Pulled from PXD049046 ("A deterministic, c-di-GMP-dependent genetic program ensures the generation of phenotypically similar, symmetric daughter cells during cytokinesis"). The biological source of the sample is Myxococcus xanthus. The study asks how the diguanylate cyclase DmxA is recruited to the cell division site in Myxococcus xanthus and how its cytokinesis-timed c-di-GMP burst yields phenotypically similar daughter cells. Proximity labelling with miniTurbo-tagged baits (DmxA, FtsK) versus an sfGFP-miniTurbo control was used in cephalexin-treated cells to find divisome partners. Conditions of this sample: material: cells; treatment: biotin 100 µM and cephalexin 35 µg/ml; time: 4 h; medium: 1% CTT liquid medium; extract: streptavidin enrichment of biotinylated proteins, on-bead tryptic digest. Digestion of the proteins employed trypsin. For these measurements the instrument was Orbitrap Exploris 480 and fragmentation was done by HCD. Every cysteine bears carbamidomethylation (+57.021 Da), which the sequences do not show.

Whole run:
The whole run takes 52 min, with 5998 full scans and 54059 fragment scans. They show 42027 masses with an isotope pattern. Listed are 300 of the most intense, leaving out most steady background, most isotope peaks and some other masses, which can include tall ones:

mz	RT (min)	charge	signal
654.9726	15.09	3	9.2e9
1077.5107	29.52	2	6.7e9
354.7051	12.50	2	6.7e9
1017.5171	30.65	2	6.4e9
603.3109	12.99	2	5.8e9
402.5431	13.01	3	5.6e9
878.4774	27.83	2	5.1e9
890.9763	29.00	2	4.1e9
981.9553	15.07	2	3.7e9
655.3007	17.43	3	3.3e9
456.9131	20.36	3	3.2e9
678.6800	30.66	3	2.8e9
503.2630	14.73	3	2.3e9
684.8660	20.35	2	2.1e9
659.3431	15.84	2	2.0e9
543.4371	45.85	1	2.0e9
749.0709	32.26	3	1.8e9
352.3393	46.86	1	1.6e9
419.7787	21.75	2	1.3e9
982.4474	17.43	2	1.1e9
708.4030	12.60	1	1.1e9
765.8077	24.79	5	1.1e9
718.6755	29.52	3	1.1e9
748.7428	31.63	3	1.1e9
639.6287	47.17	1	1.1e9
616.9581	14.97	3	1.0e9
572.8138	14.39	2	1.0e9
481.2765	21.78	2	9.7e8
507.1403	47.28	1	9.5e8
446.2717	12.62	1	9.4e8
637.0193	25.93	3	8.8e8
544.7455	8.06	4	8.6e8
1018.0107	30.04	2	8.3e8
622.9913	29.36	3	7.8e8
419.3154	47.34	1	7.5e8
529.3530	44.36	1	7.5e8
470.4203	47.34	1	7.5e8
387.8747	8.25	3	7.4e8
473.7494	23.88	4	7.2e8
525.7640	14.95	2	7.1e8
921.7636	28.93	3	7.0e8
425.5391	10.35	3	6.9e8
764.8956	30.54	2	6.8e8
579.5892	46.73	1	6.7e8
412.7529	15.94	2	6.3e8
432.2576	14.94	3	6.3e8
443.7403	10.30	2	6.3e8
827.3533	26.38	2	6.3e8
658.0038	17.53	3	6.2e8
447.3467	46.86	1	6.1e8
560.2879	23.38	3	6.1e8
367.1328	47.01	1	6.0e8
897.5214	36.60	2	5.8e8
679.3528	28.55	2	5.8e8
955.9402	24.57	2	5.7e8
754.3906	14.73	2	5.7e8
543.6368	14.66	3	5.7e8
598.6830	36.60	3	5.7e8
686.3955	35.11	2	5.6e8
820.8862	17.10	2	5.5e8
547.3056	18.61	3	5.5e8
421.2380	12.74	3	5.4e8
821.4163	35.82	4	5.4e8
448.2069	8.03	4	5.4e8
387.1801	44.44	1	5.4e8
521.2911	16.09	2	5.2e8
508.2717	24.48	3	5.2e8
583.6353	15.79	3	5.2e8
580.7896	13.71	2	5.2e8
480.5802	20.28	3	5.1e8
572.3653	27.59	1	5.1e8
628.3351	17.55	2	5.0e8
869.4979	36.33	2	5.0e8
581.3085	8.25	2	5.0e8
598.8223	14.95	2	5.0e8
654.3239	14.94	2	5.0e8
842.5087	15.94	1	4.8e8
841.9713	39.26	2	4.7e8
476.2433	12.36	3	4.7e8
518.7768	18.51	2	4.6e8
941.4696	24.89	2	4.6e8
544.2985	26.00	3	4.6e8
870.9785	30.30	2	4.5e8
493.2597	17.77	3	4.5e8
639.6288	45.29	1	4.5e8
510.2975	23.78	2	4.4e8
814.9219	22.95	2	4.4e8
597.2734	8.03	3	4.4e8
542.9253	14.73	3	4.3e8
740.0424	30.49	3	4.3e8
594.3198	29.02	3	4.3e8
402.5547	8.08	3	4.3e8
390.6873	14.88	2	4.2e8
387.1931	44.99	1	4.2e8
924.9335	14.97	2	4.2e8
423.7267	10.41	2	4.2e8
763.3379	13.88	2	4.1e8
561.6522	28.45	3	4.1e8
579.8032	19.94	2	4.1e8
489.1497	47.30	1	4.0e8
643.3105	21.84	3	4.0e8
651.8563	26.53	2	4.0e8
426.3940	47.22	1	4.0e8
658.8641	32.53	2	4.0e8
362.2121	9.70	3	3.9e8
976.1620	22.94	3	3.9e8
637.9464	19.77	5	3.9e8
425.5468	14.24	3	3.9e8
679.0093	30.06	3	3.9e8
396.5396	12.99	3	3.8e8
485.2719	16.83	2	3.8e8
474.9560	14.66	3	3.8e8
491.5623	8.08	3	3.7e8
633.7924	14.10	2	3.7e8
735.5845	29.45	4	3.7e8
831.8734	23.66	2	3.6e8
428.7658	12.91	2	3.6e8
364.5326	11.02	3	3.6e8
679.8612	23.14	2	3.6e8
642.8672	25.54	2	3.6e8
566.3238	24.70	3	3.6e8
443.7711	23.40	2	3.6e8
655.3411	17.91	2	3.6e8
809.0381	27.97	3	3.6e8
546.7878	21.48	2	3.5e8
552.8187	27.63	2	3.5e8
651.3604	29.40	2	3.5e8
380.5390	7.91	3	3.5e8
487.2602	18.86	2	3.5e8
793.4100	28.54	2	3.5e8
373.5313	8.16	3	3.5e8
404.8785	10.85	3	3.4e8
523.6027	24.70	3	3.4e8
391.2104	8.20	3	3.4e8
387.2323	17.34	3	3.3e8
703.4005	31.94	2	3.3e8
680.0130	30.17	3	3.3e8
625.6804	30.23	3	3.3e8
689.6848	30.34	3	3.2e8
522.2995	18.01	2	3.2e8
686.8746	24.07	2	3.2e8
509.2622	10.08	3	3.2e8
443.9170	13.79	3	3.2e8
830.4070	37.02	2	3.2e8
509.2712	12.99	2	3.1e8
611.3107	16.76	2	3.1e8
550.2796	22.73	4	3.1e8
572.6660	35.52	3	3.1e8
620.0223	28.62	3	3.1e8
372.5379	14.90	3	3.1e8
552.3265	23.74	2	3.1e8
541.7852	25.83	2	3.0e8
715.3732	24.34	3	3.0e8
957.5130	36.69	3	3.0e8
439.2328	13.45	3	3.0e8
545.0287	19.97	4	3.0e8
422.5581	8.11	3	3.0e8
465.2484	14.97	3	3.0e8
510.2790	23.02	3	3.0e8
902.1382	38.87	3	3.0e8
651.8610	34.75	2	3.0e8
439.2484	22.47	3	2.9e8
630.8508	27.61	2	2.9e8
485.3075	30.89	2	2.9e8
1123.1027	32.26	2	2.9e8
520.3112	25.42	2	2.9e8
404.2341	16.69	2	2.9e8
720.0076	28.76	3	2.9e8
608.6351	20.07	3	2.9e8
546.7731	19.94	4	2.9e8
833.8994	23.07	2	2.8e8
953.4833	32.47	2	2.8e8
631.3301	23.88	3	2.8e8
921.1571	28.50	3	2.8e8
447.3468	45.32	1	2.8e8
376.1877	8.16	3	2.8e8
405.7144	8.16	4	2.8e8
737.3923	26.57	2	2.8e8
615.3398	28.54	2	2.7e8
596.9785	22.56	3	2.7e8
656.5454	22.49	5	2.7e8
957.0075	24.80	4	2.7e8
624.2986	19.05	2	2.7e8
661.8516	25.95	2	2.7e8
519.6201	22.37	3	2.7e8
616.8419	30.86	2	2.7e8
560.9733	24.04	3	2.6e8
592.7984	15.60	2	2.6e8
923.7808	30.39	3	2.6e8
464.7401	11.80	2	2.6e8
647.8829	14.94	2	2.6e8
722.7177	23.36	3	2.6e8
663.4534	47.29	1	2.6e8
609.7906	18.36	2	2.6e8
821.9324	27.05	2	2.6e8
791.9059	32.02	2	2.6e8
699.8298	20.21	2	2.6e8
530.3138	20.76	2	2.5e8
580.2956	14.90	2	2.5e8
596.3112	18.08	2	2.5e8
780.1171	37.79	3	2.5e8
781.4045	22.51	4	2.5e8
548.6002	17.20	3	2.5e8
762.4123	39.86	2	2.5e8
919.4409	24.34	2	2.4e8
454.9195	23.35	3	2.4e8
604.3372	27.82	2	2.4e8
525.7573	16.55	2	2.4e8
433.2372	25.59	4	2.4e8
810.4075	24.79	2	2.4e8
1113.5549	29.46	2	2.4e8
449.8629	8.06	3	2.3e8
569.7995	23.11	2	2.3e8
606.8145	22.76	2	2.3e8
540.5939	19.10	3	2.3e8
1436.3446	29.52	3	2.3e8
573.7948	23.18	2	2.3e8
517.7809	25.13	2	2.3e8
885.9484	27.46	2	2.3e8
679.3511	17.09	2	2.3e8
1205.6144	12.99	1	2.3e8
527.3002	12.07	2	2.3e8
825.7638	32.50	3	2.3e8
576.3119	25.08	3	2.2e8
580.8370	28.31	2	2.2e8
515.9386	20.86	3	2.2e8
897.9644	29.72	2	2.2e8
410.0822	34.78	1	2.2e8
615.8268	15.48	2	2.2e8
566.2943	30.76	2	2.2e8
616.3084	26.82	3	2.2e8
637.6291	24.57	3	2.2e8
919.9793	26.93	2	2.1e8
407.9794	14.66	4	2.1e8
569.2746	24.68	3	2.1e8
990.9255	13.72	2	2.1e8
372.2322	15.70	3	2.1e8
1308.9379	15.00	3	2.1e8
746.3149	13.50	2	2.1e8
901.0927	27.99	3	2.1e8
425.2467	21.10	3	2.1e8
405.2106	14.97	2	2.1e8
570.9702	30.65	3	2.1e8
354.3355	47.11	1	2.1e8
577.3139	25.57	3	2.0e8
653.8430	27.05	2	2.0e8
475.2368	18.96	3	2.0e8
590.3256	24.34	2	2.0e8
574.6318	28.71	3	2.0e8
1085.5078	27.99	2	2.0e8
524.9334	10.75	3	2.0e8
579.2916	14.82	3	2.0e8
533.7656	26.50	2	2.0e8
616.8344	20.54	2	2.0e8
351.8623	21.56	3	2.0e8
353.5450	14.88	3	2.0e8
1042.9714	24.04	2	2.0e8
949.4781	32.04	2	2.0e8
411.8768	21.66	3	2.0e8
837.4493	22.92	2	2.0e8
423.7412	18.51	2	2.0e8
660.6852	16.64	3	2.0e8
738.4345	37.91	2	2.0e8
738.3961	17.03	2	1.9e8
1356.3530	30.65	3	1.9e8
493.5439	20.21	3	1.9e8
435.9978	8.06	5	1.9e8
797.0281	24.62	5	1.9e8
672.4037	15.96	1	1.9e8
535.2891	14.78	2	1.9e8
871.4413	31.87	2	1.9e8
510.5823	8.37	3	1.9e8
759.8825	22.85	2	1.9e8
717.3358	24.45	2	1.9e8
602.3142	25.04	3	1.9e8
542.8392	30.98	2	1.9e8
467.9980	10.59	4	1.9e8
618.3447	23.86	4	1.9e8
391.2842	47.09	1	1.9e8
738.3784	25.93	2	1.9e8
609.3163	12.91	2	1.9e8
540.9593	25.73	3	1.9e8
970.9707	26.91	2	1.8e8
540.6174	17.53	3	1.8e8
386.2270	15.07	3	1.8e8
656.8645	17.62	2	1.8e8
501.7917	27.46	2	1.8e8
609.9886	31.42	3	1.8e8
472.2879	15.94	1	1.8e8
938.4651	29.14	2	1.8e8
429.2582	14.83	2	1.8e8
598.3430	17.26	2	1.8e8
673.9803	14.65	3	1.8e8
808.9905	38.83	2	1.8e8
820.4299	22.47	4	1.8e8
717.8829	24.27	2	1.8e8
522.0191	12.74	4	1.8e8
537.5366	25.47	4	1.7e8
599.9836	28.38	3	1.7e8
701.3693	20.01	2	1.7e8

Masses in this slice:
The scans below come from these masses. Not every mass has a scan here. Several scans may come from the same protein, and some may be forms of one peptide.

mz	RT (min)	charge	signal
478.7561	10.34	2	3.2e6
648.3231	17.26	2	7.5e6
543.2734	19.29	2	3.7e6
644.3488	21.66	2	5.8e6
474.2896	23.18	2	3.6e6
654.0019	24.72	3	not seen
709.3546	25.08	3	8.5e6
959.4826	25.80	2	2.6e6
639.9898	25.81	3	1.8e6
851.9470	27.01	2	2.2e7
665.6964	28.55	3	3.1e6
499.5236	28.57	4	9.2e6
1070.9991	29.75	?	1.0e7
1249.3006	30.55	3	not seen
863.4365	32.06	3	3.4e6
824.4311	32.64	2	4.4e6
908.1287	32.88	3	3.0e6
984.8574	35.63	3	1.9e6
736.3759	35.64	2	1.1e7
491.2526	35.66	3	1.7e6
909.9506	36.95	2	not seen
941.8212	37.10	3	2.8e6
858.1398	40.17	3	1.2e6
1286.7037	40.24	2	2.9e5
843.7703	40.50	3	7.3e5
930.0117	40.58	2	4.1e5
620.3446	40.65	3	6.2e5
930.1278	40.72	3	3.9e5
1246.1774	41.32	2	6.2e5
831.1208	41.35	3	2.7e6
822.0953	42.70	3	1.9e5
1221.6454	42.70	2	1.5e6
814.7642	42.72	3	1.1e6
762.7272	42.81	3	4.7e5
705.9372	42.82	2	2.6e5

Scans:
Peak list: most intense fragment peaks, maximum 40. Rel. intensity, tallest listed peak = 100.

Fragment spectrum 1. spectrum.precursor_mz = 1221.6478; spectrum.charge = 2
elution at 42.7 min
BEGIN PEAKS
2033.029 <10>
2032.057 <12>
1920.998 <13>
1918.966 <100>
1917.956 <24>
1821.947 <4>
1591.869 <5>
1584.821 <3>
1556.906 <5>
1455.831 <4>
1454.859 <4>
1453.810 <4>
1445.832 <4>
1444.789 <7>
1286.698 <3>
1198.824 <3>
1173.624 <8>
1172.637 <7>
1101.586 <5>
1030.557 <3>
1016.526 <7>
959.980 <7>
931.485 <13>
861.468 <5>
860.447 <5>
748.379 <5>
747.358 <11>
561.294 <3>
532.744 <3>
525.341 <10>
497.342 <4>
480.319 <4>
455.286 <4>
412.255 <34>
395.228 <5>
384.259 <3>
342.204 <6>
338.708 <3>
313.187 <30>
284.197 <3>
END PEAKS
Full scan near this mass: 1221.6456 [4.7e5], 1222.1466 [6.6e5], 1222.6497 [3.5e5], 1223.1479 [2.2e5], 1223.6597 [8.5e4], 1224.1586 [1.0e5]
Candidates:
- ALQVLPDDFGTLAAVALGESEAVR 90%
Peak assignments: 561.294: y5; 747.358: y7; 860.447: y8; 931.485: y9; 1030.557: y10; 1101.586: y11; 1172.637: y12; 1917.956: y19; 313.187: b3; 412.255: b4; 525.341: b5; 395.228: b4-NH3; 384.259: a4; 497.342: a5; 284.197: internal VAL

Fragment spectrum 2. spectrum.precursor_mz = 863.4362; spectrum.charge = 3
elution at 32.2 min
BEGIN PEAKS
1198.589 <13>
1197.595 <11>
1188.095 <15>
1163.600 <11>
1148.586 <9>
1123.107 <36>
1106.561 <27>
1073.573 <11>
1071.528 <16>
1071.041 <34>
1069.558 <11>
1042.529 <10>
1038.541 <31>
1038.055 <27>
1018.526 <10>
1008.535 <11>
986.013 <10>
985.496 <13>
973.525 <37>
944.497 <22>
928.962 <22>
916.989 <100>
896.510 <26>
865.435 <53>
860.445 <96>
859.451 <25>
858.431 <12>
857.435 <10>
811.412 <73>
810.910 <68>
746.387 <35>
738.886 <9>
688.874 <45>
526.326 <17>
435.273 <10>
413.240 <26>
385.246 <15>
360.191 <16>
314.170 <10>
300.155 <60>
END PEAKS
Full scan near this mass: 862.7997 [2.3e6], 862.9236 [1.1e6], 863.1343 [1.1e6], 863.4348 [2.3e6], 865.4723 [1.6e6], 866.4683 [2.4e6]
Candidates:
- LTYAGNLESLSELEGDPQHVFIR 60%
Peak assignments: 435.273: y3; 896.510: y7; 1197.595: y10; 811.412: y14-H2O²⁺; 360.191: b3-H2O; 1198.589: b22-H2O²⁺; 857.435: prec-H2O³⁺

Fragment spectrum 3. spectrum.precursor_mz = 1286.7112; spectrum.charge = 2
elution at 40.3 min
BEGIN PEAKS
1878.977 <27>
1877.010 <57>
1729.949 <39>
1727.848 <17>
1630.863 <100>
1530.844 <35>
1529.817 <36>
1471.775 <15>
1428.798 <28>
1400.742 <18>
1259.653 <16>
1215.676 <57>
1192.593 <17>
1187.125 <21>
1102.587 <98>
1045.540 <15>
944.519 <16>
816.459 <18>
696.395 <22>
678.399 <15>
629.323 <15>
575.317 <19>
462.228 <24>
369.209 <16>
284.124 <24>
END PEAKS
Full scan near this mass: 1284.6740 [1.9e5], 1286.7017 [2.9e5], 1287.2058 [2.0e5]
Candidates:
- SILGPEVFVTTNVLGTQQLLEASR 90%
Peak assignments: 462.228: y4; 575.317: y5; 816.459: y7; 944.519: y8; 1102.587: y10; 1215.676: y11; 1428.798: y13; 1529.817: y14; 1630.863: y15; 1729.949: y16; 1877.010: y17; 696.395: b7; 284.124: internal GPE

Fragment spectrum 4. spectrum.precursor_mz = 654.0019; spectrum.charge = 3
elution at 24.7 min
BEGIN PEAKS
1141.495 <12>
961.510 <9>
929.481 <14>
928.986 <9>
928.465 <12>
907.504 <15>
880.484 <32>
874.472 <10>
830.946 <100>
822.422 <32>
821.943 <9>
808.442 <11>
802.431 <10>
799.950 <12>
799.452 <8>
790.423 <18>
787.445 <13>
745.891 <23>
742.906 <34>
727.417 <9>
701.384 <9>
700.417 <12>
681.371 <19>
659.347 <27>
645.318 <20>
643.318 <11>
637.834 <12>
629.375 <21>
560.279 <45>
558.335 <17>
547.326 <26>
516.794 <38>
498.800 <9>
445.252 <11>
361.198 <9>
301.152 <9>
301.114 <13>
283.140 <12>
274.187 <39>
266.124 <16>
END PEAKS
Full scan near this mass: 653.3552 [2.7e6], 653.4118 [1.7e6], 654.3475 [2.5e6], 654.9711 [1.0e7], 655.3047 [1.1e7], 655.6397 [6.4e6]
Candidates:
- GPNFVVDAGAASSSAALQAAR 90%
Peak assignments: 445.252: y4; 558.335: y5; 629.375: y6; 700.417: y7; 787.445: y8; 874.472: y9; 961.510: y10; 928.465: b10

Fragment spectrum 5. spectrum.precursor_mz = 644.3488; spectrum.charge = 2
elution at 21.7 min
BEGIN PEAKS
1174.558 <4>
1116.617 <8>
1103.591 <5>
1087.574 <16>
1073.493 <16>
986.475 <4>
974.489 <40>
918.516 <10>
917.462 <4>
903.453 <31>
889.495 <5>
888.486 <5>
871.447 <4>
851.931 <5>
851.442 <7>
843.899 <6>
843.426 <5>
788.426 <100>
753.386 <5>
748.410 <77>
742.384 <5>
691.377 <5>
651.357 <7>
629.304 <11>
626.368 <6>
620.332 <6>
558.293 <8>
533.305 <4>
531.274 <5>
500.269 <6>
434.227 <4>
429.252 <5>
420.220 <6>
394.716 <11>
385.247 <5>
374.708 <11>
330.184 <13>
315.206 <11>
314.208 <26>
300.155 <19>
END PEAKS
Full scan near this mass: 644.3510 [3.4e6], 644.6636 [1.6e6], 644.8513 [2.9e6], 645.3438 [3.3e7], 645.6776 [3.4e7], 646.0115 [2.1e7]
Candidates:
- SLLADPASLGTSR 99%
Peak assignments: 420.220: y4; 533.305: y5; 620.332: y6; 691.377: y7; 788.426: y8; 394.716: y8²⁺; 903.453: y9; 974.489: y10; 1087.574: y11; 314.208: b3; 385.247: b4; 500.269: b5; 300.155: internal LAD
Looks chimeric with: VMVVVSDTGQGIPPEHLR (3+, m/z 645.34): 330.184: b3; 429.252: b4; 651.357: y5; 748.410: y6; 918.516: y8; 1103.591: y10

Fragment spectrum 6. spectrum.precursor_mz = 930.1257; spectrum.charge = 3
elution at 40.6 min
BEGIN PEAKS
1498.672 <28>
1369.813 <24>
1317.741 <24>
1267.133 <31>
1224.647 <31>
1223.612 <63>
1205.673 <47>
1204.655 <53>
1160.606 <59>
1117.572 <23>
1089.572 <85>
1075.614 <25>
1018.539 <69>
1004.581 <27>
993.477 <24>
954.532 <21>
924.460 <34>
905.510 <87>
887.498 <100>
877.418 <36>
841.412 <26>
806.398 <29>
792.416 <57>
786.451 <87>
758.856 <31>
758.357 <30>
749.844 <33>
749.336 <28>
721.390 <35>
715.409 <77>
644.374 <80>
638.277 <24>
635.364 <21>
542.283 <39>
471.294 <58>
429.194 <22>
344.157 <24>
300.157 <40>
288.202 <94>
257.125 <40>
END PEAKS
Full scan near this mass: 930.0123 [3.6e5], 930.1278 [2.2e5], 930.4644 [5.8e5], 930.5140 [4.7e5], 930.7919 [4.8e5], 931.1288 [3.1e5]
Candidates:
- QGASPDVFVGHSFGEIAAMTAAGALDLR 90%
Peak assignments: 288.202: y2; 644.374: y6; 715.409: y7; 786.451: y8; 887.498: y9; 1018.539: y10; 1089.572: y11; 1160.606: y12; 257.125: b3; 344.157: b4; 758.357: b15²⁺; 721.390: y15-H2O²⁺; 638.277: b7-NH3; 1498.672: b15-NH3; 749.336: b15-H2O²⁺; 749.844: b15-NH3²⁺; 841.412: b17-H2O²⁺; 877.418: b18-NH3²⁺; 924.460: prec-NH3³⁺; 300.157: internal GEI; 758.856: b15²⁺ 13C
Looks chimeric with: IELGEIEAVLASYPGVAK (2+, m/z 930.01): 471.294: y5; 542.283: b5; 905.510: y9; 1004.581: y10; 1075.614: y11; 1204.655: y12; 1317.741: y13

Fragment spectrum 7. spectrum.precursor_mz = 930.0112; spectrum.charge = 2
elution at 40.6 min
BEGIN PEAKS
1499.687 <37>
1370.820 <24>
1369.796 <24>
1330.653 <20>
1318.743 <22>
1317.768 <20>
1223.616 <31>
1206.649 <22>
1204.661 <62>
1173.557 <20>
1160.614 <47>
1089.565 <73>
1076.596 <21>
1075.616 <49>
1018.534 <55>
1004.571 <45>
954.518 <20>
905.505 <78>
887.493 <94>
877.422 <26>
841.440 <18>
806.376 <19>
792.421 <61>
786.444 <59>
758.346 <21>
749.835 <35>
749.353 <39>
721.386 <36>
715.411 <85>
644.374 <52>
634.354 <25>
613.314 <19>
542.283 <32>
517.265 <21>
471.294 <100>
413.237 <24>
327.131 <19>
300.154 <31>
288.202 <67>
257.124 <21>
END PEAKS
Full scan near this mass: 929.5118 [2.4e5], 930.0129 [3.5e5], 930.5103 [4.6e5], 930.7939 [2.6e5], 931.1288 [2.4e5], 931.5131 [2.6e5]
Candidates:
- IELGEIEAVLASYPGVAK 99%
Peak assignments: 471.294: y5; 634.354: y6; 721.386: y7; 792.421: y8; 905.505: y9; 1004.571: y10; 1075.616: y11; 1204.661: y12; 413.237: b4; 542.283: b5; 954.518: b9; 887.493: y9-H2O; 300.154: internal ELG

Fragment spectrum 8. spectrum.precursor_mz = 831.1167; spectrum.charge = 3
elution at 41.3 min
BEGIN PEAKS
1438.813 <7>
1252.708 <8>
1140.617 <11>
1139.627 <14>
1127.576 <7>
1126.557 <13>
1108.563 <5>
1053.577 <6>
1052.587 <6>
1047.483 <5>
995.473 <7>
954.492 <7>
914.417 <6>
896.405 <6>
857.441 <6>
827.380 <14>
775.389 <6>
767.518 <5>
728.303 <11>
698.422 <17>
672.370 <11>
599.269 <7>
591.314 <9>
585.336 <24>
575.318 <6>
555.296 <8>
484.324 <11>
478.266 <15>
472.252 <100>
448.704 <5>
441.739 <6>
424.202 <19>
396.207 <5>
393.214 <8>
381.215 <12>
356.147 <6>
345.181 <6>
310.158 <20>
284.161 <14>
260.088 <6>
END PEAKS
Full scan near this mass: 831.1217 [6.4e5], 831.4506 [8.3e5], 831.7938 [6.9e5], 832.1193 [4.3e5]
Candidates:
- IIPEETAAEVSVISK(bio)LLPAER 40%
Peak assignments: 472.252: y4; 585.336: y5; 698.422: y6; 1052.587: y7; 1139.627: y8; 1252.708: y9; 1438.813: y11; 356.147: internal PEE; 555.296: internal ISK(bio); 599.269: internal PEETAA

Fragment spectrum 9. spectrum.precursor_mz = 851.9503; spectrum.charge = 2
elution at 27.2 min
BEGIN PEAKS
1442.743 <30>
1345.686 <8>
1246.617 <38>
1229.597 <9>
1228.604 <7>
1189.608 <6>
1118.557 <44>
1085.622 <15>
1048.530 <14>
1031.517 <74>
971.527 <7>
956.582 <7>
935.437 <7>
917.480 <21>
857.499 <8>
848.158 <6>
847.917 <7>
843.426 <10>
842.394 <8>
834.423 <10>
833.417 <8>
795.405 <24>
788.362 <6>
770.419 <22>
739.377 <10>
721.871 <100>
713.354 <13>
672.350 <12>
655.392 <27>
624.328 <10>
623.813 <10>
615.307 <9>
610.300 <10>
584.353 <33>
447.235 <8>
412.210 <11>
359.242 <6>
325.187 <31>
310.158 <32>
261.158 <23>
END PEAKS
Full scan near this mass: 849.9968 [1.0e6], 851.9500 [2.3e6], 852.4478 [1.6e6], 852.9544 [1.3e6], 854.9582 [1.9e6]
Candidates:
- LFPVQSNFDAPGAALR 50%
- IFPVQSNFDAPGAALR 50%
The sequence fits with Ile and with Leu.
Peak assignments (top candidate): 359.242: y3; 584.353: y6; 655.392: y7; 770.419: y8; 917.480: y9; 1031.517: y10; 1118.557: y11; 1246.617: y12; 623.813: y12²⁺; 1345.686: y13; 1442.743: y14; 721.871: y14²⁺; 795.405: y15²⁺; 261.158: b2; 1048.530: b9; 1228.604: y12-H2O; 1229.597: y12-NH3; 615.307: y12-NH3²⁺; 713.354: y14-NH3²⁺; 843.426: prec-NH3²⁺; 325.187: internal PVQ

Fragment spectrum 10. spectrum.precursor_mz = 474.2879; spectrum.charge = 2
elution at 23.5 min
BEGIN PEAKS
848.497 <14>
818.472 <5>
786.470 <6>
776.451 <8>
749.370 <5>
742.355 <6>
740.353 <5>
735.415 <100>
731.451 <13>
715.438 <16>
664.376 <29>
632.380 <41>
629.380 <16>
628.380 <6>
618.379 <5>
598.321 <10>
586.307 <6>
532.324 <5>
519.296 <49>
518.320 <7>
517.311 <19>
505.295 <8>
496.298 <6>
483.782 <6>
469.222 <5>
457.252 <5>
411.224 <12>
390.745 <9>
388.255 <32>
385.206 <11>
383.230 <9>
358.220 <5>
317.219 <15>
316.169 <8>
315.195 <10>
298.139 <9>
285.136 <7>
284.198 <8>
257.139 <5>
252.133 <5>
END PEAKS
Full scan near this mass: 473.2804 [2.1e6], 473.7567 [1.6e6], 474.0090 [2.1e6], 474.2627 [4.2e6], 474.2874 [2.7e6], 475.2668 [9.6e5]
Candidates:
- VLAFTLQR 99%
Peak assignments: 517.311: y4; 664.376: y5; 735.415: y6; 848.497: y7; 284.198: b3

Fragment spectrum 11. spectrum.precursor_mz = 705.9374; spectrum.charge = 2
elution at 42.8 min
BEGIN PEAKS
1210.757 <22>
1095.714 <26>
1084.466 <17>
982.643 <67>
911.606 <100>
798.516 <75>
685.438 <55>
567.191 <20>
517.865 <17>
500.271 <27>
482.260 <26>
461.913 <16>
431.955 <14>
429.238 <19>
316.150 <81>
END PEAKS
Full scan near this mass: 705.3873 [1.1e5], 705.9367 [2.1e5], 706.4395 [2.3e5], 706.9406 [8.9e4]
Candidates:
- SLDLALLNALVLR 99%
Peak assignments: 685.438: y6; 798.516: y7; 911.606: y8; 982.643: y9; 1095.714: y10; 1210.757: y11; 316.150: b3; 429.238: b4; 500.271: b5; 482.260: b5-H2O

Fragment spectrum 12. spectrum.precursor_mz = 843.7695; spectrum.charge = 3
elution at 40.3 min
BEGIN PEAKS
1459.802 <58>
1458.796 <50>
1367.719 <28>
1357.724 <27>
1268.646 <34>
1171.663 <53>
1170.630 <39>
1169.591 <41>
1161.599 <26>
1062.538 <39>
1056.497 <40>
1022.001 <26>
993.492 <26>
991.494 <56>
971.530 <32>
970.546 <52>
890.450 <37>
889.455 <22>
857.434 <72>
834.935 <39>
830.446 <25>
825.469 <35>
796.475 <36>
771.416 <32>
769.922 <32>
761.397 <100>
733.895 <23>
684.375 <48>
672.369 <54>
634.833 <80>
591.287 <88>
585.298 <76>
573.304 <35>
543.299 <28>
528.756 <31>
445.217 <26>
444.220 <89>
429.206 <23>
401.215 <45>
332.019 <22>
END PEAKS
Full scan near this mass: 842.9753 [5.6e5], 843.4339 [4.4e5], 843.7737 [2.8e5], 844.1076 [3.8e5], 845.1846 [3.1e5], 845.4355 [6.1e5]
Candidates:
- SREGIPSEAELVVVATEGLFPDGR at M+1 90%
Peak assignments: 444.220: y4; 591.287: y5; 761.397: y7; 890.450: y8; 991.494: y9; 1062.538: y10; 1161.599: y11; 543.299: b5; 1056.497: b10; 528.756: b10²⁺; 1169.591: b11; 585.298: b11²⁺; 1268.646: b12; 634.833: b12²⁺; 1367.719: b13; 684.375: b13²⁺; 733.895: b14²⁺

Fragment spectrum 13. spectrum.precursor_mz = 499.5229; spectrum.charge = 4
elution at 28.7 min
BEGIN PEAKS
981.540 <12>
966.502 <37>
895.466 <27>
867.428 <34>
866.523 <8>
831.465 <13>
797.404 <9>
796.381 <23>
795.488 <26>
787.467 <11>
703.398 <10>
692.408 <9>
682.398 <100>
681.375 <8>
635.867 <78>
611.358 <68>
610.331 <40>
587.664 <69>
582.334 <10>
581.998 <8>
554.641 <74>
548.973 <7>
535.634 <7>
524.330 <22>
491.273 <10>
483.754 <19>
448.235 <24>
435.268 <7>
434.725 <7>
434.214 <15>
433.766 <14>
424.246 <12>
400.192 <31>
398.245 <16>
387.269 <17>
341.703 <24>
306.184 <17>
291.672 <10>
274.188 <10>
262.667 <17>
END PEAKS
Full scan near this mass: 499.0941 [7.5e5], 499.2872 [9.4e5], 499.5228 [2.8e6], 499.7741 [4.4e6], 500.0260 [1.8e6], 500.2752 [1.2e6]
Candidates:
- AYVGGRPELADALASHLVR 99%
Peak assignments: 274.188: y2; 387.269: y3; 524.330: y4; 262.667: y4²⁺; 611.358: y5; 306.184: y5²⁺; 682.398: y6; 341.703: y6²⁺; 795.488: y7; 398.245: y7²⁺; 866.523: y8; 433.766: y8²⁺; 981.540: y9; 491.273: y9²⁺; 535.634: y15³⁺; 831.465: y16²⁺; 554.641: y16³⁺; 587.664: y17³⁺; 796.381: b16-NH3²⁺

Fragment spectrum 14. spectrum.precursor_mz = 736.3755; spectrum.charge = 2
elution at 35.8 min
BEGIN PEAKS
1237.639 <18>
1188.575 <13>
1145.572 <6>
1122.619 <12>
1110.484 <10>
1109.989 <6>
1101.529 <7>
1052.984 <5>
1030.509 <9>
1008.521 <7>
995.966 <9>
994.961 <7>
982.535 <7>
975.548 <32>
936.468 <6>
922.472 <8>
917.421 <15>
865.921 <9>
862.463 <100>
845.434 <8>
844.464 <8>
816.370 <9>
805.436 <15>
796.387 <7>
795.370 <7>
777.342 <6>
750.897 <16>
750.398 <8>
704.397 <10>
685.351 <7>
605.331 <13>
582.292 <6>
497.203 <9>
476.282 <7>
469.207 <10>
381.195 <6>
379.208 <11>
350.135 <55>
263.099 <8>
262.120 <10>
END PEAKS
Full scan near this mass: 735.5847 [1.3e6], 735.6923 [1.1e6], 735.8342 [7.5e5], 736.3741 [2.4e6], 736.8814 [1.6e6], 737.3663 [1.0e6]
Candidates:
- SFDFLGTVETLSR 99%
Peak assignments: 476.282: y4; 605.331: y5; 704.397: y6; 805.436: y7; 862.463: y8; 975.548: y9; 1122.619: y10; 1237.639: y11; 350.135: b3; 497.203: b4; 844.464: y8-H2O; 845.434: y8-NH3; 469.207: a4

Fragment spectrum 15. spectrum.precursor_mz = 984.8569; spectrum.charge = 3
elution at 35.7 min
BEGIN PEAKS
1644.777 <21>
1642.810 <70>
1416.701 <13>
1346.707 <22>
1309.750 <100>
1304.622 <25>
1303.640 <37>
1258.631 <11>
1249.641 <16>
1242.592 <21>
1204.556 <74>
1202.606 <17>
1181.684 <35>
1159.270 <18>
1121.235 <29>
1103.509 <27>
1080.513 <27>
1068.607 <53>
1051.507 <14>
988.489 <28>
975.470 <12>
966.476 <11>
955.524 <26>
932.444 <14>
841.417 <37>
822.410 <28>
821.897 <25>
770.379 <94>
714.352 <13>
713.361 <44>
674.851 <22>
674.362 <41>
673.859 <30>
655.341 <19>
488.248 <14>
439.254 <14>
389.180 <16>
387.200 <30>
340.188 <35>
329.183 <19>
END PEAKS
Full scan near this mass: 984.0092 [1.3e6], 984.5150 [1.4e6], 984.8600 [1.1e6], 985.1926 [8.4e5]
Candidates:
- KGISGIVDQGLLQPELVTDFAGPAGTPDR at M+1 99%
Peak assignments: 387.200: y3; 488.248: y4; 713.361: y7; 770.379: y8; 841.417: y9; 988.489: y10; 1103.509: y11; 1204.556: y12; 1303.640: y13; 1416.701: y14; 1642.810: y16; 821.897: y16²⁺; 955.524: b10; 1068.607: b11; 1181.684: b12; 1309.750: b13; 340.188: internal PEL; 439.254: internal PELV

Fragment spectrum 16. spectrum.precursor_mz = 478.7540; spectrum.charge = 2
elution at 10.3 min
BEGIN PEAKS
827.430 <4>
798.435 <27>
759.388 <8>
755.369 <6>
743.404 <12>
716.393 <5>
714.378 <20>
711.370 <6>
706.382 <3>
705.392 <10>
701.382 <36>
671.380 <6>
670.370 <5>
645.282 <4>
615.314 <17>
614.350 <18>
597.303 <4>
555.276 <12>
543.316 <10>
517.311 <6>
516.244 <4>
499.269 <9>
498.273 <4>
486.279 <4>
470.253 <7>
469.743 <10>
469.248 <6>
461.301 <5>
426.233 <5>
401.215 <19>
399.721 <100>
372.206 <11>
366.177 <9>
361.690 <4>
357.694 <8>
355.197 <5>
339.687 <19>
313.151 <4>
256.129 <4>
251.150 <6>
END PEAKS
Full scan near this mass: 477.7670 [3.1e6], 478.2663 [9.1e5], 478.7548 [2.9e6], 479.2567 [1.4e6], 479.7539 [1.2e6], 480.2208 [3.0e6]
Candidates:
- SAPSAGIEPK 90%
Peak assignments: 543.316: y5; 614.350: y6; 701.382: y7; 798.435: y8; 399.721: y8²⁺; 256.129: b3; 355.197: y3-H2O; 426.233: y9-H2O²⁺; 313.151: internal PSAG; 555.276: internal PSAGIE

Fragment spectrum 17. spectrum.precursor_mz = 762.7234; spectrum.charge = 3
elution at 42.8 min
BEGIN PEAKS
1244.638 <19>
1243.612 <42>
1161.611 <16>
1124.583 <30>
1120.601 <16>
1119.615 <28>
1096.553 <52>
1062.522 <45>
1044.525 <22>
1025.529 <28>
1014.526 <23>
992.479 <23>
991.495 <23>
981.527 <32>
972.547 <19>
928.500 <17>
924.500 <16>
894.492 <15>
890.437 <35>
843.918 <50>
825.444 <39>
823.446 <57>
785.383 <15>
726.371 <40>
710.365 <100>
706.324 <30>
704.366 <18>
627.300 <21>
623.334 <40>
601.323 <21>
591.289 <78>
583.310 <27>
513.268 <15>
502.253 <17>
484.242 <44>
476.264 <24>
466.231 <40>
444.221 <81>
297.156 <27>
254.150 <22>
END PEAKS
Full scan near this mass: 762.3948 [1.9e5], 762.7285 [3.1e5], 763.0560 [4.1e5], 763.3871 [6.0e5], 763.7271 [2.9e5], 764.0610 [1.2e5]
Candidates:
- EGIPSEAELVVVATEGLFPDGR at M+1 90%
Peak assignments: 444.221: y4; 591.289: y5; 704.366: y6; 890.437: y8; 991.495: y9; 1062.522: y10; 484.242: b5; 1025.529: b10; 1124.583: b11; 1044.525: y10-H2O; 466.231: b5-H2O; 627.300: internal PSEAEL

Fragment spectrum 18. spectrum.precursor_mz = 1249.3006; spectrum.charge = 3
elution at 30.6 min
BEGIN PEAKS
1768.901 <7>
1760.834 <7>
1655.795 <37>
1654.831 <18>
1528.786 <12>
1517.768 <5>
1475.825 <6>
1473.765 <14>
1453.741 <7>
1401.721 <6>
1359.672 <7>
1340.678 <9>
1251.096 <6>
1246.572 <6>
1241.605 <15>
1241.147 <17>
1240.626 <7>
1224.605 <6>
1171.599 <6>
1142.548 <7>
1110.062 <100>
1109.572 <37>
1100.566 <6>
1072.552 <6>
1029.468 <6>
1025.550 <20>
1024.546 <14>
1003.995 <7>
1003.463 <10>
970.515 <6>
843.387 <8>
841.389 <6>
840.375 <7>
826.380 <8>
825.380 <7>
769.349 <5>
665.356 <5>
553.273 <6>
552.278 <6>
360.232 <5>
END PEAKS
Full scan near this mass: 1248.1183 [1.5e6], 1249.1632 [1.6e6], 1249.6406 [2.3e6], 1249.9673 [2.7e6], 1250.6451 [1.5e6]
Candidates: no reliable match

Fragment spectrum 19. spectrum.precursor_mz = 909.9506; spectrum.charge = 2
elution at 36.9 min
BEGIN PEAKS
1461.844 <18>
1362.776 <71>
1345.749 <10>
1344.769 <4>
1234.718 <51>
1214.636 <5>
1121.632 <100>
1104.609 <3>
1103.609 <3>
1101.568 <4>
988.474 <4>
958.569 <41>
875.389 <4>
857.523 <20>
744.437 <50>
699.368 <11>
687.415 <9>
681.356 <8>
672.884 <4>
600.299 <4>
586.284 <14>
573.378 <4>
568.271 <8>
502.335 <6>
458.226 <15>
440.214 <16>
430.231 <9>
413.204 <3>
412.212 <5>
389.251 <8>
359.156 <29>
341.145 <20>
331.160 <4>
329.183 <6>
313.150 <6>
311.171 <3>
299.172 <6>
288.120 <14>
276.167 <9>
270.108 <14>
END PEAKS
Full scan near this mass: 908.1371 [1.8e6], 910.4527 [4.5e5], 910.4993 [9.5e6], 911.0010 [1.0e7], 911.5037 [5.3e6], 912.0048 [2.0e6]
Candidates:
- DFDQVLLLTYEGYSR 90%
Peak assignments: 875.389: y7; 988.474: y8; 1101.568: y9; 1214.636: y10
Looks chimeric with: ESAAVQIYTLGNALLTR (2+, m/z 910.50): 276.167: y2; 288.120: b3; 359.156: b4; 389.251: y3; 458.226: b5; 502.335: y4; 586.284: b6; 687.415: y6; 699.368: b7; 744.437: y7; 857.523: y8; 958.569: y9; 1121.632: y10; 1234.718: y11; 1362.776: y12; 1461.844: y13

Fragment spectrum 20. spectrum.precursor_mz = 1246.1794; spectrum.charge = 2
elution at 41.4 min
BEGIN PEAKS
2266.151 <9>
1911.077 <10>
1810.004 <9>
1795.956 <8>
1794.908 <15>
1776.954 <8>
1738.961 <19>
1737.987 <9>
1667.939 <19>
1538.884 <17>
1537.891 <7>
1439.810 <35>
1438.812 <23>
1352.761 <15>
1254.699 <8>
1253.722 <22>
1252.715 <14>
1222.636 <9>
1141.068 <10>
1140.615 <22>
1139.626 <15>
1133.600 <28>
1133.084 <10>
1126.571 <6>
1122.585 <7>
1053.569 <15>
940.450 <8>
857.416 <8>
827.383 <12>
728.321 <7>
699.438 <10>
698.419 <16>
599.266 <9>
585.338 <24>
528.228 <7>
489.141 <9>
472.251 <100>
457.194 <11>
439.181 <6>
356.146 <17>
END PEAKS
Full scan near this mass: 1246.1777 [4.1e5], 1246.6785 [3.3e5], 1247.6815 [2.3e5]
Candidates:
- IIPEETAAEVSVISK(bio)LLPAER 40%
Peak assignments: 472.251: y4; 585.338: y5; 698.419: y6; 1139.626: y8; 1252.715: y9; 1438.812: y11; 1537.891: y12; 1737.987: y14; 1133.084: y19²⁺; 1122.585: b11-H2O; 356.146: internal PEE; 457.194: internal PEET; 528.228: internal PEETA; 599.266: internal PEETAA; 1253.722: y9 13C; 1439.810: y11 13C

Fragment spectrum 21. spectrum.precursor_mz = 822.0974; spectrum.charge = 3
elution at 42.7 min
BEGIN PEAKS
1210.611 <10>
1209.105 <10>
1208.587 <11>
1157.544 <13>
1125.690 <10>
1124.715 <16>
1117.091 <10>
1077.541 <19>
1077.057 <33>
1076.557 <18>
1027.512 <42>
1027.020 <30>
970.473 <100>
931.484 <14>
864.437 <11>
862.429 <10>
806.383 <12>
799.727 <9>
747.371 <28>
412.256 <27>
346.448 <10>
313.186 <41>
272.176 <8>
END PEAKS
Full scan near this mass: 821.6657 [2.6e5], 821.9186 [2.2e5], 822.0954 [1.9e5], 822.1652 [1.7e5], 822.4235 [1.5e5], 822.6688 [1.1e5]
Candidates:
- ALQVLPDDFGTLAAVALGESEAVR with a sodium ion in place of a proton (+21.982 Da); the site is not settled 40%
Peak assignments: 747.371: y7; 931.484: y9; 864.437: y17²⁺; 970.473: y19²⁺; 1027.020: y20²⁺; 1076.557: y21²⁺; 313.186: b3; 412.256: b4; 1077.057: y21²⁺ 13C

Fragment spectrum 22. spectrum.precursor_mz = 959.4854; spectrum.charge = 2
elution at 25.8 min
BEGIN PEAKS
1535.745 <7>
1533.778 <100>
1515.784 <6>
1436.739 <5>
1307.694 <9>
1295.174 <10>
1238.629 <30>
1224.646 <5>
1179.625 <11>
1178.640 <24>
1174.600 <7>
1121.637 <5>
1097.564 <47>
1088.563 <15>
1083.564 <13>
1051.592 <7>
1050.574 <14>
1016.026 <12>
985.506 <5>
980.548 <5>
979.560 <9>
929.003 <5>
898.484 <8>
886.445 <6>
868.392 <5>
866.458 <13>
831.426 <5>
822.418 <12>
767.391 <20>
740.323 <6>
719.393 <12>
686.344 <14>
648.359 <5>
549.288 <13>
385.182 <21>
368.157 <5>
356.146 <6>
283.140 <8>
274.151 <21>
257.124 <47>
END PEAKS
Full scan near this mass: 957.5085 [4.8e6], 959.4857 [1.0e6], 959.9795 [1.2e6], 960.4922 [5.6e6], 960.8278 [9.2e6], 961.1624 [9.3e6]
Candidates:
- GAQQPEEGAALFAVTTAEK 99%
Peak assignments: 549.288: y5; 648.359: y6; 719.393: y7; 866.458: y8; 979.560: y9; 1050.574: y10; 1121.637: y11; 1178.640: y12; 1307.694: y13; 1436.739: y14; 1533.778: y15; 767.391: y15²⁺; 831.426: y16²⁺; 257.124: b3; 385.182: b4; 740.323: b7; 868.392: b9; 1515.784: y15-H2O; 822.418: y16-H2O²⁺; 886.445: y17-H2O²⁺; 368.157: b4-NH3; 356.146: internal PEE

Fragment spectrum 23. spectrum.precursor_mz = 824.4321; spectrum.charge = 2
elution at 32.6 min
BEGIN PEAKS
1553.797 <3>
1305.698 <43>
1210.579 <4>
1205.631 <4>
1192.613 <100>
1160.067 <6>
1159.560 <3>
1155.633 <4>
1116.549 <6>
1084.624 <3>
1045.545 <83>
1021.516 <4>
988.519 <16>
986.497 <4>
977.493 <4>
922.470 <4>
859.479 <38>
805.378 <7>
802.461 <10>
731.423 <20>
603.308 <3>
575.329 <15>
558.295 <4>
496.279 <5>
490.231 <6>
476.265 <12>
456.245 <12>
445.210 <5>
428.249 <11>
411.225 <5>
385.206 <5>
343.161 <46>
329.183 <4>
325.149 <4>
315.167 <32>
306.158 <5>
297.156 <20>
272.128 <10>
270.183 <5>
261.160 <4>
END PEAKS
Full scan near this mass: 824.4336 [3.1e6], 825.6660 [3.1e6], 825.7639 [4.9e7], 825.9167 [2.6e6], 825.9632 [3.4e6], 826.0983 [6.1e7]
Candidates:
- ADGVIFGEGAGVVGLMR 99%
Peak assignments: 306.158: y2; 476.265: y4; 575.329: y5; 731.423: y7; 802.461: y8; 859.479: y9; 988.519: y10; 1045.545: y11; 1192.613: y12; 1305.698: y13; 343.161: b4; 456.245: b5; 603.308: b6; 325.149: b4-H2O; 315.167: a4; 428.249: a5; 261.160: internal IF; 270.183: internal GVI; 385.206: internal DGVI

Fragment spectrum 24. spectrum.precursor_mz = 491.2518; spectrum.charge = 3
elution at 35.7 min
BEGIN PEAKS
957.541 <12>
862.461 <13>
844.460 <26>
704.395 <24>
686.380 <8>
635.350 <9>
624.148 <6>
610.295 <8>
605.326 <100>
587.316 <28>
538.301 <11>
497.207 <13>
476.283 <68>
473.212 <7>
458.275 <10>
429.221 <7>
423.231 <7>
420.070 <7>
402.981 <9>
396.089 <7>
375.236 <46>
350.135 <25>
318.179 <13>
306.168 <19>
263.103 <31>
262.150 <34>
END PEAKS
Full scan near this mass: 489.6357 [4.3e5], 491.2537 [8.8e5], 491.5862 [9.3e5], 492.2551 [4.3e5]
Same neutral mass as scan 14, in a different charge state and at about the same time. Shared peaks include scan 14's b3, b4, y4, y5, y6 and y8.
Candidates:
- SFDFLGTVETLSR 99%
Peak assignments: 262.150: y2; 375.236: y3; 476.283: y4; 605.326: y5; 704.395: y6; 862.461: y8; 350.135: b3; 497.207: b4; 610.295: b5; 458.275: y4-H2O; 587.316: y5-H2O; 686.380: y6-H2O; 844.460: y8-H2O; 957.541: y9-H2O; 263.103: internal FD

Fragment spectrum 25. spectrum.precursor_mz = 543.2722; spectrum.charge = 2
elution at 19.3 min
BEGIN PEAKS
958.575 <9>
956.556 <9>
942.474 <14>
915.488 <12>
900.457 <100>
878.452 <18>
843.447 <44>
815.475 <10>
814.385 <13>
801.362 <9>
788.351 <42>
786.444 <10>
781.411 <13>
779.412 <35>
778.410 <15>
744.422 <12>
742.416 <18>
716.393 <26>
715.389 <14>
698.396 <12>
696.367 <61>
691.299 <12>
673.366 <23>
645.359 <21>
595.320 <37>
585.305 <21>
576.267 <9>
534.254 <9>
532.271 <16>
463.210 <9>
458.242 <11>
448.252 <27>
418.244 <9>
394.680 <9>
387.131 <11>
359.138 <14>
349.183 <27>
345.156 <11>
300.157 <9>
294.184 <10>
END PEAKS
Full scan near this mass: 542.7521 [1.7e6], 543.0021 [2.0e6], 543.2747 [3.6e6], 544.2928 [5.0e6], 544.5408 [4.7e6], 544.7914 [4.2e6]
Candidates:
- GQGFTFVSSR 99%
Peak assignments: 349.183: y3; 448.252: y4; 595.320: y5; 696.367: y6; 900.457: y8

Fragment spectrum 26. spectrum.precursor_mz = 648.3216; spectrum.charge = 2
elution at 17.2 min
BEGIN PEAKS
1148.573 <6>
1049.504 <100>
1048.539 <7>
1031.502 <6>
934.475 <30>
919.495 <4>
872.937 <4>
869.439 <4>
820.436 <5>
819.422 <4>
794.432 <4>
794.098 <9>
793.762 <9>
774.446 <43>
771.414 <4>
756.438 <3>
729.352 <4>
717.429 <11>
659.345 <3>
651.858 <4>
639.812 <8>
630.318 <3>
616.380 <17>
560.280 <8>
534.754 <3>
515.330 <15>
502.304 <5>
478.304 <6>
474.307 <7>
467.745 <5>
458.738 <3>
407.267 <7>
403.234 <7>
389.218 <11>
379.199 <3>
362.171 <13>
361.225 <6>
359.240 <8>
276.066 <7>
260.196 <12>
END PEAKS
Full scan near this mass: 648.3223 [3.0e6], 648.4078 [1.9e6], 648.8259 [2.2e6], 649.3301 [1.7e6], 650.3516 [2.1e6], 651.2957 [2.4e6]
Candidates:
- FVDCGTTGVLAR 99%
Peak assignments: 359.240: y3; 515.330: y5; 616.380: y6; 717.429: y7; 774.446: y8; 934.475: y9; 467.745: y9²⁺; 1049.504: y10; 1148.573: y11; 362.171: b3; 756.438: y8-H2O; 458.738: y9-H2O²⁺; 1031.502: y10-H2O; 639.812: prec-NH3²⁺; 276.066: internal DC

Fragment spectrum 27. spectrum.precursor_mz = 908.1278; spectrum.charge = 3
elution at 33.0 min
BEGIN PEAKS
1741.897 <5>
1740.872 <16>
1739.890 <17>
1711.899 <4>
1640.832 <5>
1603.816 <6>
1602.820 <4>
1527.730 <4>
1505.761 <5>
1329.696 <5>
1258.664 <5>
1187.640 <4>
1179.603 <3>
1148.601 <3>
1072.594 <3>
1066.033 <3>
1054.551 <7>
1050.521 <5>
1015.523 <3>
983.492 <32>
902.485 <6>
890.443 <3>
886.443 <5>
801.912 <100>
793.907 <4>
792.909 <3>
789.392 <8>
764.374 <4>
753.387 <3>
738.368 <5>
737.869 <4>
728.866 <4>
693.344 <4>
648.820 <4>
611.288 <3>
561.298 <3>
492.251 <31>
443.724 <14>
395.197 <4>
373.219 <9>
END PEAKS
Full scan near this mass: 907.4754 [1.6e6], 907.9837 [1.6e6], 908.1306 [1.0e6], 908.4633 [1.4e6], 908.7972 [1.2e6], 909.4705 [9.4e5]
Candidates:
- TYTLLTGYVRDEDLVPPPGFDPTR 90%
Peak assignments: 373.219: y3; 789.392: y7; 395.197: y7²⁺; 886.443: y8; 443.724: y8²⁺; 983.492: y9; 492.251: y9²⁺; 1066.033: y19²⁺; 1527.730: b13; 764.374: b13²⁺; 1640.832: b14; 1739.890: b15; 1711.899: a15

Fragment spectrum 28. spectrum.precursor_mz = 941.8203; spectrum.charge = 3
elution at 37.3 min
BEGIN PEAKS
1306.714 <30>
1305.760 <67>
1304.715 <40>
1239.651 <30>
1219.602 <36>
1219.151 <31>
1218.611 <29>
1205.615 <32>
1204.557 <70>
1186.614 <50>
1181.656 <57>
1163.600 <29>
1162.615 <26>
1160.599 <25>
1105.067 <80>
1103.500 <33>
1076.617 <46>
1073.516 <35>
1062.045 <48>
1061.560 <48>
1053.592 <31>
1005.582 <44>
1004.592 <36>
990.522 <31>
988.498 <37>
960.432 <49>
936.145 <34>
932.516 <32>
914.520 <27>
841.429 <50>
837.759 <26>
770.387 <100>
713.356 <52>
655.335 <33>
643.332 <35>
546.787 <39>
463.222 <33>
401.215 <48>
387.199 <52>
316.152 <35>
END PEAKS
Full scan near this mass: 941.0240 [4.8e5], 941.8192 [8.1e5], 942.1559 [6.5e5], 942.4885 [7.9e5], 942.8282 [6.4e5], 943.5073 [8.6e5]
Candidates:
- GISGIVDQGLLQPELVTDFAGPAGTPDR 90%
Peak assignments: 387.199: y3; 713.356: y7; 770.387: y8; 841.429: y9; 988.498: y10; 1103.500: y11; 1204.557: y12; 1053.592: b11; 1181.656: b12; 990.522: y19-NH3²⁺; 936.145: prec-NH3³⁺; 316.152: internal VTD; 463.222: internal VTDF; 655.335: internal PELVTD

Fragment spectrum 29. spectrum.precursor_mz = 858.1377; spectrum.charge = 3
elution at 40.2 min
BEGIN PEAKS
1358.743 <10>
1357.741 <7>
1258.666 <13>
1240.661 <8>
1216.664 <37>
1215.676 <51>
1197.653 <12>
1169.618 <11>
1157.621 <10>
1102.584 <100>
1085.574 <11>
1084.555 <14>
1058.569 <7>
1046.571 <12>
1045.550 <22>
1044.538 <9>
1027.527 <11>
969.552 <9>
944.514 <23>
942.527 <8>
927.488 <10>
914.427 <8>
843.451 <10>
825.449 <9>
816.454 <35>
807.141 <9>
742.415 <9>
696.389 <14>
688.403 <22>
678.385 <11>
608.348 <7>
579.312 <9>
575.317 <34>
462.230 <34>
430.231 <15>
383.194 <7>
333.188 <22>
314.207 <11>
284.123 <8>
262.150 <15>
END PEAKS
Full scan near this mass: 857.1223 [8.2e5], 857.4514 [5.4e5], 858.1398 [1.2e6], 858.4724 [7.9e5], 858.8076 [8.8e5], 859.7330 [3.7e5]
Same neutral mass as scan 3, at another charge and at about the same time. Recurring here: that scan's b7, y4, y5, y7, y8, y10 and y11.
Candidates:
- SILGPEVFVTTNVLGTQQLLEASR 99%
Peak assignments: 262.150: y2; 333.188: y3; 462.230: y4; 575.317: y5; 688.403: y6; 816.454: y7; 944.514: y8; 1045.550: y9; 1102.584: y10; 1215.676: y11; 314.207: b3; 696.389: b7; 843.451: b8; 942.527: b9; 1258.666: b12; 1357.741: b13; 927.488: y8-NH3; 1197.653: y11-H2O; 1044.538: y19-NH3²⁺; 579.312: b6-H2O; 678.385: b7-H2O; 825.449: b8-H2O; 1240.661: b12-H2O; 284.123: internal GPE; 383.194: internal GPEV; 1358.743: b13 13C

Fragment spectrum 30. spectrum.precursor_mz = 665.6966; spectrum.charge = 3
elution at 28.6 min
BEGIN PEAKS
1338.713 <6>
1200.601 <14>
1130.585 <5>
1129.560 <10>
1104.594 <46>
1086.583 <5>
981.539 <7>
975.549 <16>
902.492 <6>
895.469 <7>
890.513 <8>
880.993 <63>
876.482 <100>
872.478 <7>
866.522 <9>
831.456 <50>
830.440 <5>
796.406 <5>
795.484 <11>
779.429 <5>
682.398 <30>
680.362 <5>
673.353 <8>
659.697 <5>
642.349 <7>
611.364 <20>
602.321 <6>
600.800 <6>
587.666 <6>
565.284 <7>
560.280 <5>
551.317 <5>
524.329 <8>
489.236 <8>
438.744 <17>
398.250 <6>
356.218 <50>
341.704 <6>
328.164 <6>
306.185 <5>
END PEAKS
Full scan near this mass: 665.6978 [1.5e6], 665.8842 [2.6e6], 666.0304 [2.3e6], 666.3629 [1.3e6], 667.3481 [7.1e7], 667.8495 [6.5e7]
Same neutral mass as scan 13, in a different charge state and at about the same time. Shared peaks include scan 13's y6, y6²⁺, y7, y7²⁺, y8, y9, y16²⁺ and y17³⁺.
Candidates:
- AYVGGRPELADALASHLVR 90%
Peak assignments: 524.329: y4; 611.364: y5; 306.185: y5²⁺; 682.398: y6; 341.704: y6²⁺; 795.484: y7; 398.250: y7²⁺; 866.522: y8; 981.539: y9; 831.456: y16²⁺; 880.993: y17²⁺; 587.666: y17³⁺; 1129.560: b11; 565.284: b11²⁺; 1200.601: b12; 600.800: b12²⁺; 872.478: y17-NH3²⁺; 796.406: b16-NH3²⁺; 659.697: prec-H2O³⁺
Looks chimeric with: LIEVPVEYIAGK (2+, m/z 665.88): 356.218: b3; 551.317: y5; 680.362: y6; 779.429: y7; 876.482: y8; 975.549: y9; 1104.594: y10

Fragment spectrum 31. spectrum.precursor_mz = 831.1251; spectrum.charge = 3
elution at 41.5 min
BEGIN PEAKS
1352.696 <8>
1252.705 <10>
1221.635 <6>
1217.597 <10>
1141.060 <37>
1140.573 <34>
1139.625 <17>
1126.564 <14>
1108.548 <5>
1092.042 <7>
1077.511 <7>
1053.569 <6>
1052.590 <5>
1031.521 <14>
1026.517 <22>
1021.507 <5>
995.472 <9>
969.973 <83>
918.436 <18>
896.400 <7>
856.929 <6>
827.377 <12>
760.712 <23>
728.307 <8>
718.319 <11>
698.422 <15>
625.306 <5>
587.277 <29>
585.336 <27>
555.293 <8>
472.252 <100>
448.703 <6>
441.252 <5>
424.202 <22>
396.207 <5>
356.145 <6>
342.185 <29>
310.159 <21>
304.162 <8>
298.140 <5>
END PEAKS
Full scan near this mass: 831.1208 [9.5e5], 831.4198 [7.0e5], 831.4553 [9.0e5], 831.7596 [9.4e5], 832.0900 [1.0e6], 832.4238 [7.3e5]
Candidates:
- IIPEETAAEVSVISK(bio)LLPAER 40%
Peak assignments: 304.162: y2; 472.252: y4; 585.336: y5; 698.422: y6; 1052.590: y7; 1139.625: y8; 1252.705: y9; 1140.573: b11; 1221.635: b12-H2O; 298.140: internal PAE; 356.145: internal PEE; 555.293: internal ISK(bio)

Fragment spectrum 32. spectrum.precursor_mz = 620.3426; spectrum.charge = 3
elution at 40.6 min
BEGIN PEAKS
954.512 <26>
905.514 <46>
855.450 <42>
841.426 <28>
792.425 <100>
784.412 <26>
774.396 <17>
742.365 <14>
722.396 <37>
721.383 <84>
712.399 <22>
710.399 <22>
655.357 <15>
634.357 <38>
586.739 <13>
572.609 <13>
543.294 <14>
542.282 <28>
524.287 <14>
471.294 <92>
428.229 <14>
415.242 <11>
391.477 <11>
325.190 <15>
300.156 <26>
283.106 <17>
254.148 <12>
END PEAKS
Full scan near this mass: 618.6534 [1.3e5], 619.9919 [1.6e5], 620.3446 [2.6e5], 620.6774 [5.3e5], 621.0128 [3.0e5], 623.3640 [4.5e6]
The same neutral mass as scan 7, in a different charge state and at about the same time. The peaks in common include scan 7's b5, b9, y5, y6, y7, y8 and y9.
Candidates:
- IELGEIEAVLASYPGVAK 99%
Peak assignments: 471.294: y5; 634.357: y6; 721.383: y7; 792.425: y8; 905.514: y9; 542.282: b5; 655.357: b6; 784.412: b7; 855.450: b8; 954.512: b9; 254.148: internal PGV; 300.156: internal ELG

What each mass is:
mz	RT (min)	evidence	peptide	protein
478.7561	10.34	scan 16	SAPSAGIEPK	Polyketide synthase type I (Q1D6R4)
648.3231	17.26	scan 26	FVDCGTTGVLAR	Polyketide synthase type I (Q1D6R4)
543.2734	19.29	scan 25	GQGFTFVSSR	Polyketide synthase type I (Q1D6R4)
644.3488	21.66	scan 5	SLLADPASLGTSR	Polyketide synthase type I (Q1D6R4)
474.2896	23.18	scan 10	VLAFTLQR	Polyketide synthase type I (Q1D6R4)
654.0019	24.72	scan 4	GPNFVVDAGAASSSAALQAAR	Polyketide synthase type I (Q1D6R4)
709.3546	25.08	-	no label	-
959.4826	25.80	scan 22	GAQQPEEGAALFAVTTAEK	Polyketide synthase type I (Q1D6R4)
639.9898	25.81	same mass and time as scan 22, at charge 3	GAQQPEEGAALFAVTTAEK	Polyketide synthase type I (Q1D6R4)
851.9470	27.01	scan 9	LFPVQSNFDAPGAALR (I or L uncertain)	Polyketide synthase type I (Q1D6R4)
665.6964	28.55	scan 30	AYVGGRPELADALASHLVR	Polyketide synthase type I (Q1D6R4)
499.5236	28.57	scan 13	AYVGGRPELADALASHLVR	Polyketide synthase type I (Q1D6R4)
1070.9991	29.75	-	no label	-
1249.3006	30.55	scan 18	no label	-
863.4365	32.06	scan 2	LTYAGNLESLSELEGDPQHVFIR (uncertain)	rfbB, if the peptide is right
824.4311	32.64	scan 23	ADGVIFGEGAGVVGLMR	Polyketide synthase type I (Q1D6R4)
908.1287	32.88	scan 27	TYTLLTGYVRDEDLVPPPGFDPTR	Polyketide synthase type I (Q1D6R4)
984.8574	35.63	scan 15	KGISGIVDQGLLQPELVTDFAGPAGTPDR at M+1	Polyketide synthase type I (Q1D6R4)
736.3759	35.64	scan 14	SFDFLGTVETLSR	Polyketide synthase type I (Q1D6R4)
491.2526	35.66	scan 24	SFDFLGTVETLSR	Polyketide synthase type I (Q1D6R4)
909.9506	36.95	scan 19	DFDQVLLLTYEGYSR	Polyketide synthase type I (Q1D6R4)
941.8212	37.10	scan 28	GISGIVDQGLLQPELVTDFAGPAGTPDR	Polyketide synthase type I (Q1D6R4)
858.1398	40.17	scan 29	SILGPEVFVTTNVLGTQQLLEASR	rfbB
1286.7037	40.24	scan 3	SILGPEVFVTTNVLGTQQLLEASR	rfbB
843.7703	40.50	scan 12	SREGIPSEAELVVVATEGLFPDGR at M+1	Polyketide synthase type I (Q1D6R4)
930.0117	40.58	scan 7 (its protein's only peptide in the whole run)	IELGEIEAVLASYPGVAK	Amino acid adenylation domain-containing protein (A0A7Y4IMC0) (rests on one peptide)
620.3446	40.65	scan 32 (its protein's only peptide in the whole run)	IELGEIEAVLASYPGVAK	Amino acid adenylation domain-containing protein (A0A7Y4IMC0) (rests on one peptide)
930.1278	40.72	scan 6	QGASPDVFVGHSFGEIAAMTAAGALDLR	Polyketide synthase type I (Q1D6R4)
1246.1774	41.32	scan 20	IIPEETAAEVSVISK(bio)LLPAER (only a guess)	Polyketide synthase type I (Q1D6R4), if the peptide is right
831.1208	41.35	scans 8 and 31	IIPEETAAEVSVISK(bio)LLPAER (only a guess)	Polyketide synthase type I (Q1D6R4), if the peptide is right
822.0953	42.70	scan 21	ALQVLPDDFGTLAAVALGESEAVR and a sodium ion in place of a proton (+21.982 Da), position not fixed by the fragments (only a guess)	Polyketide synthase type I (Q1D6R4), if the peptide is right
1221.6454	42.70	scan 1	ALQVLPDDFGTLAAVALGESEAVR	Polyketide synthase type I (Q1D6R4)
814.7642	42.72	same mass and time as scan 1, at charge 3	ALQVLPDDFGTLAAVALGESEAVR	Polyketide synthase type I (Q1D6R4)
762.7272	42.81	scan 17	EGIPSEAELVVVATEGLFPDGR at M+1	Polyketide synthase type I (Q1D6R4)
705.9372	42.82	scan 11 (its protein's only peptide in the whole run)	SLDLALLNALVLR	DUF1015 domain-containing protein (A0AAE6G1D7) (rests on one peptide)

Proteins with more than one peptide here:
- Scans 1, 4, 5, 6, 9, 10, 12, 13, 14, 15, 16, 17, 19, 22, 23, 24, 25, 26, 27, 28 and 30: 19 peptides of Polyketide synthase type I (MXAN_3462, Q1D6R4). These scans cover residues 52-66, 173-185, 295-322, 334-357, 398-407, 446-477, 483-494, 520-529, 566-618, 791-807, 926-941, 994-1017, 1101-1108, 1166-1186 and 1211-1229 of its 2216 residues. Scans 8, 20, 21 and 31 may belong here too.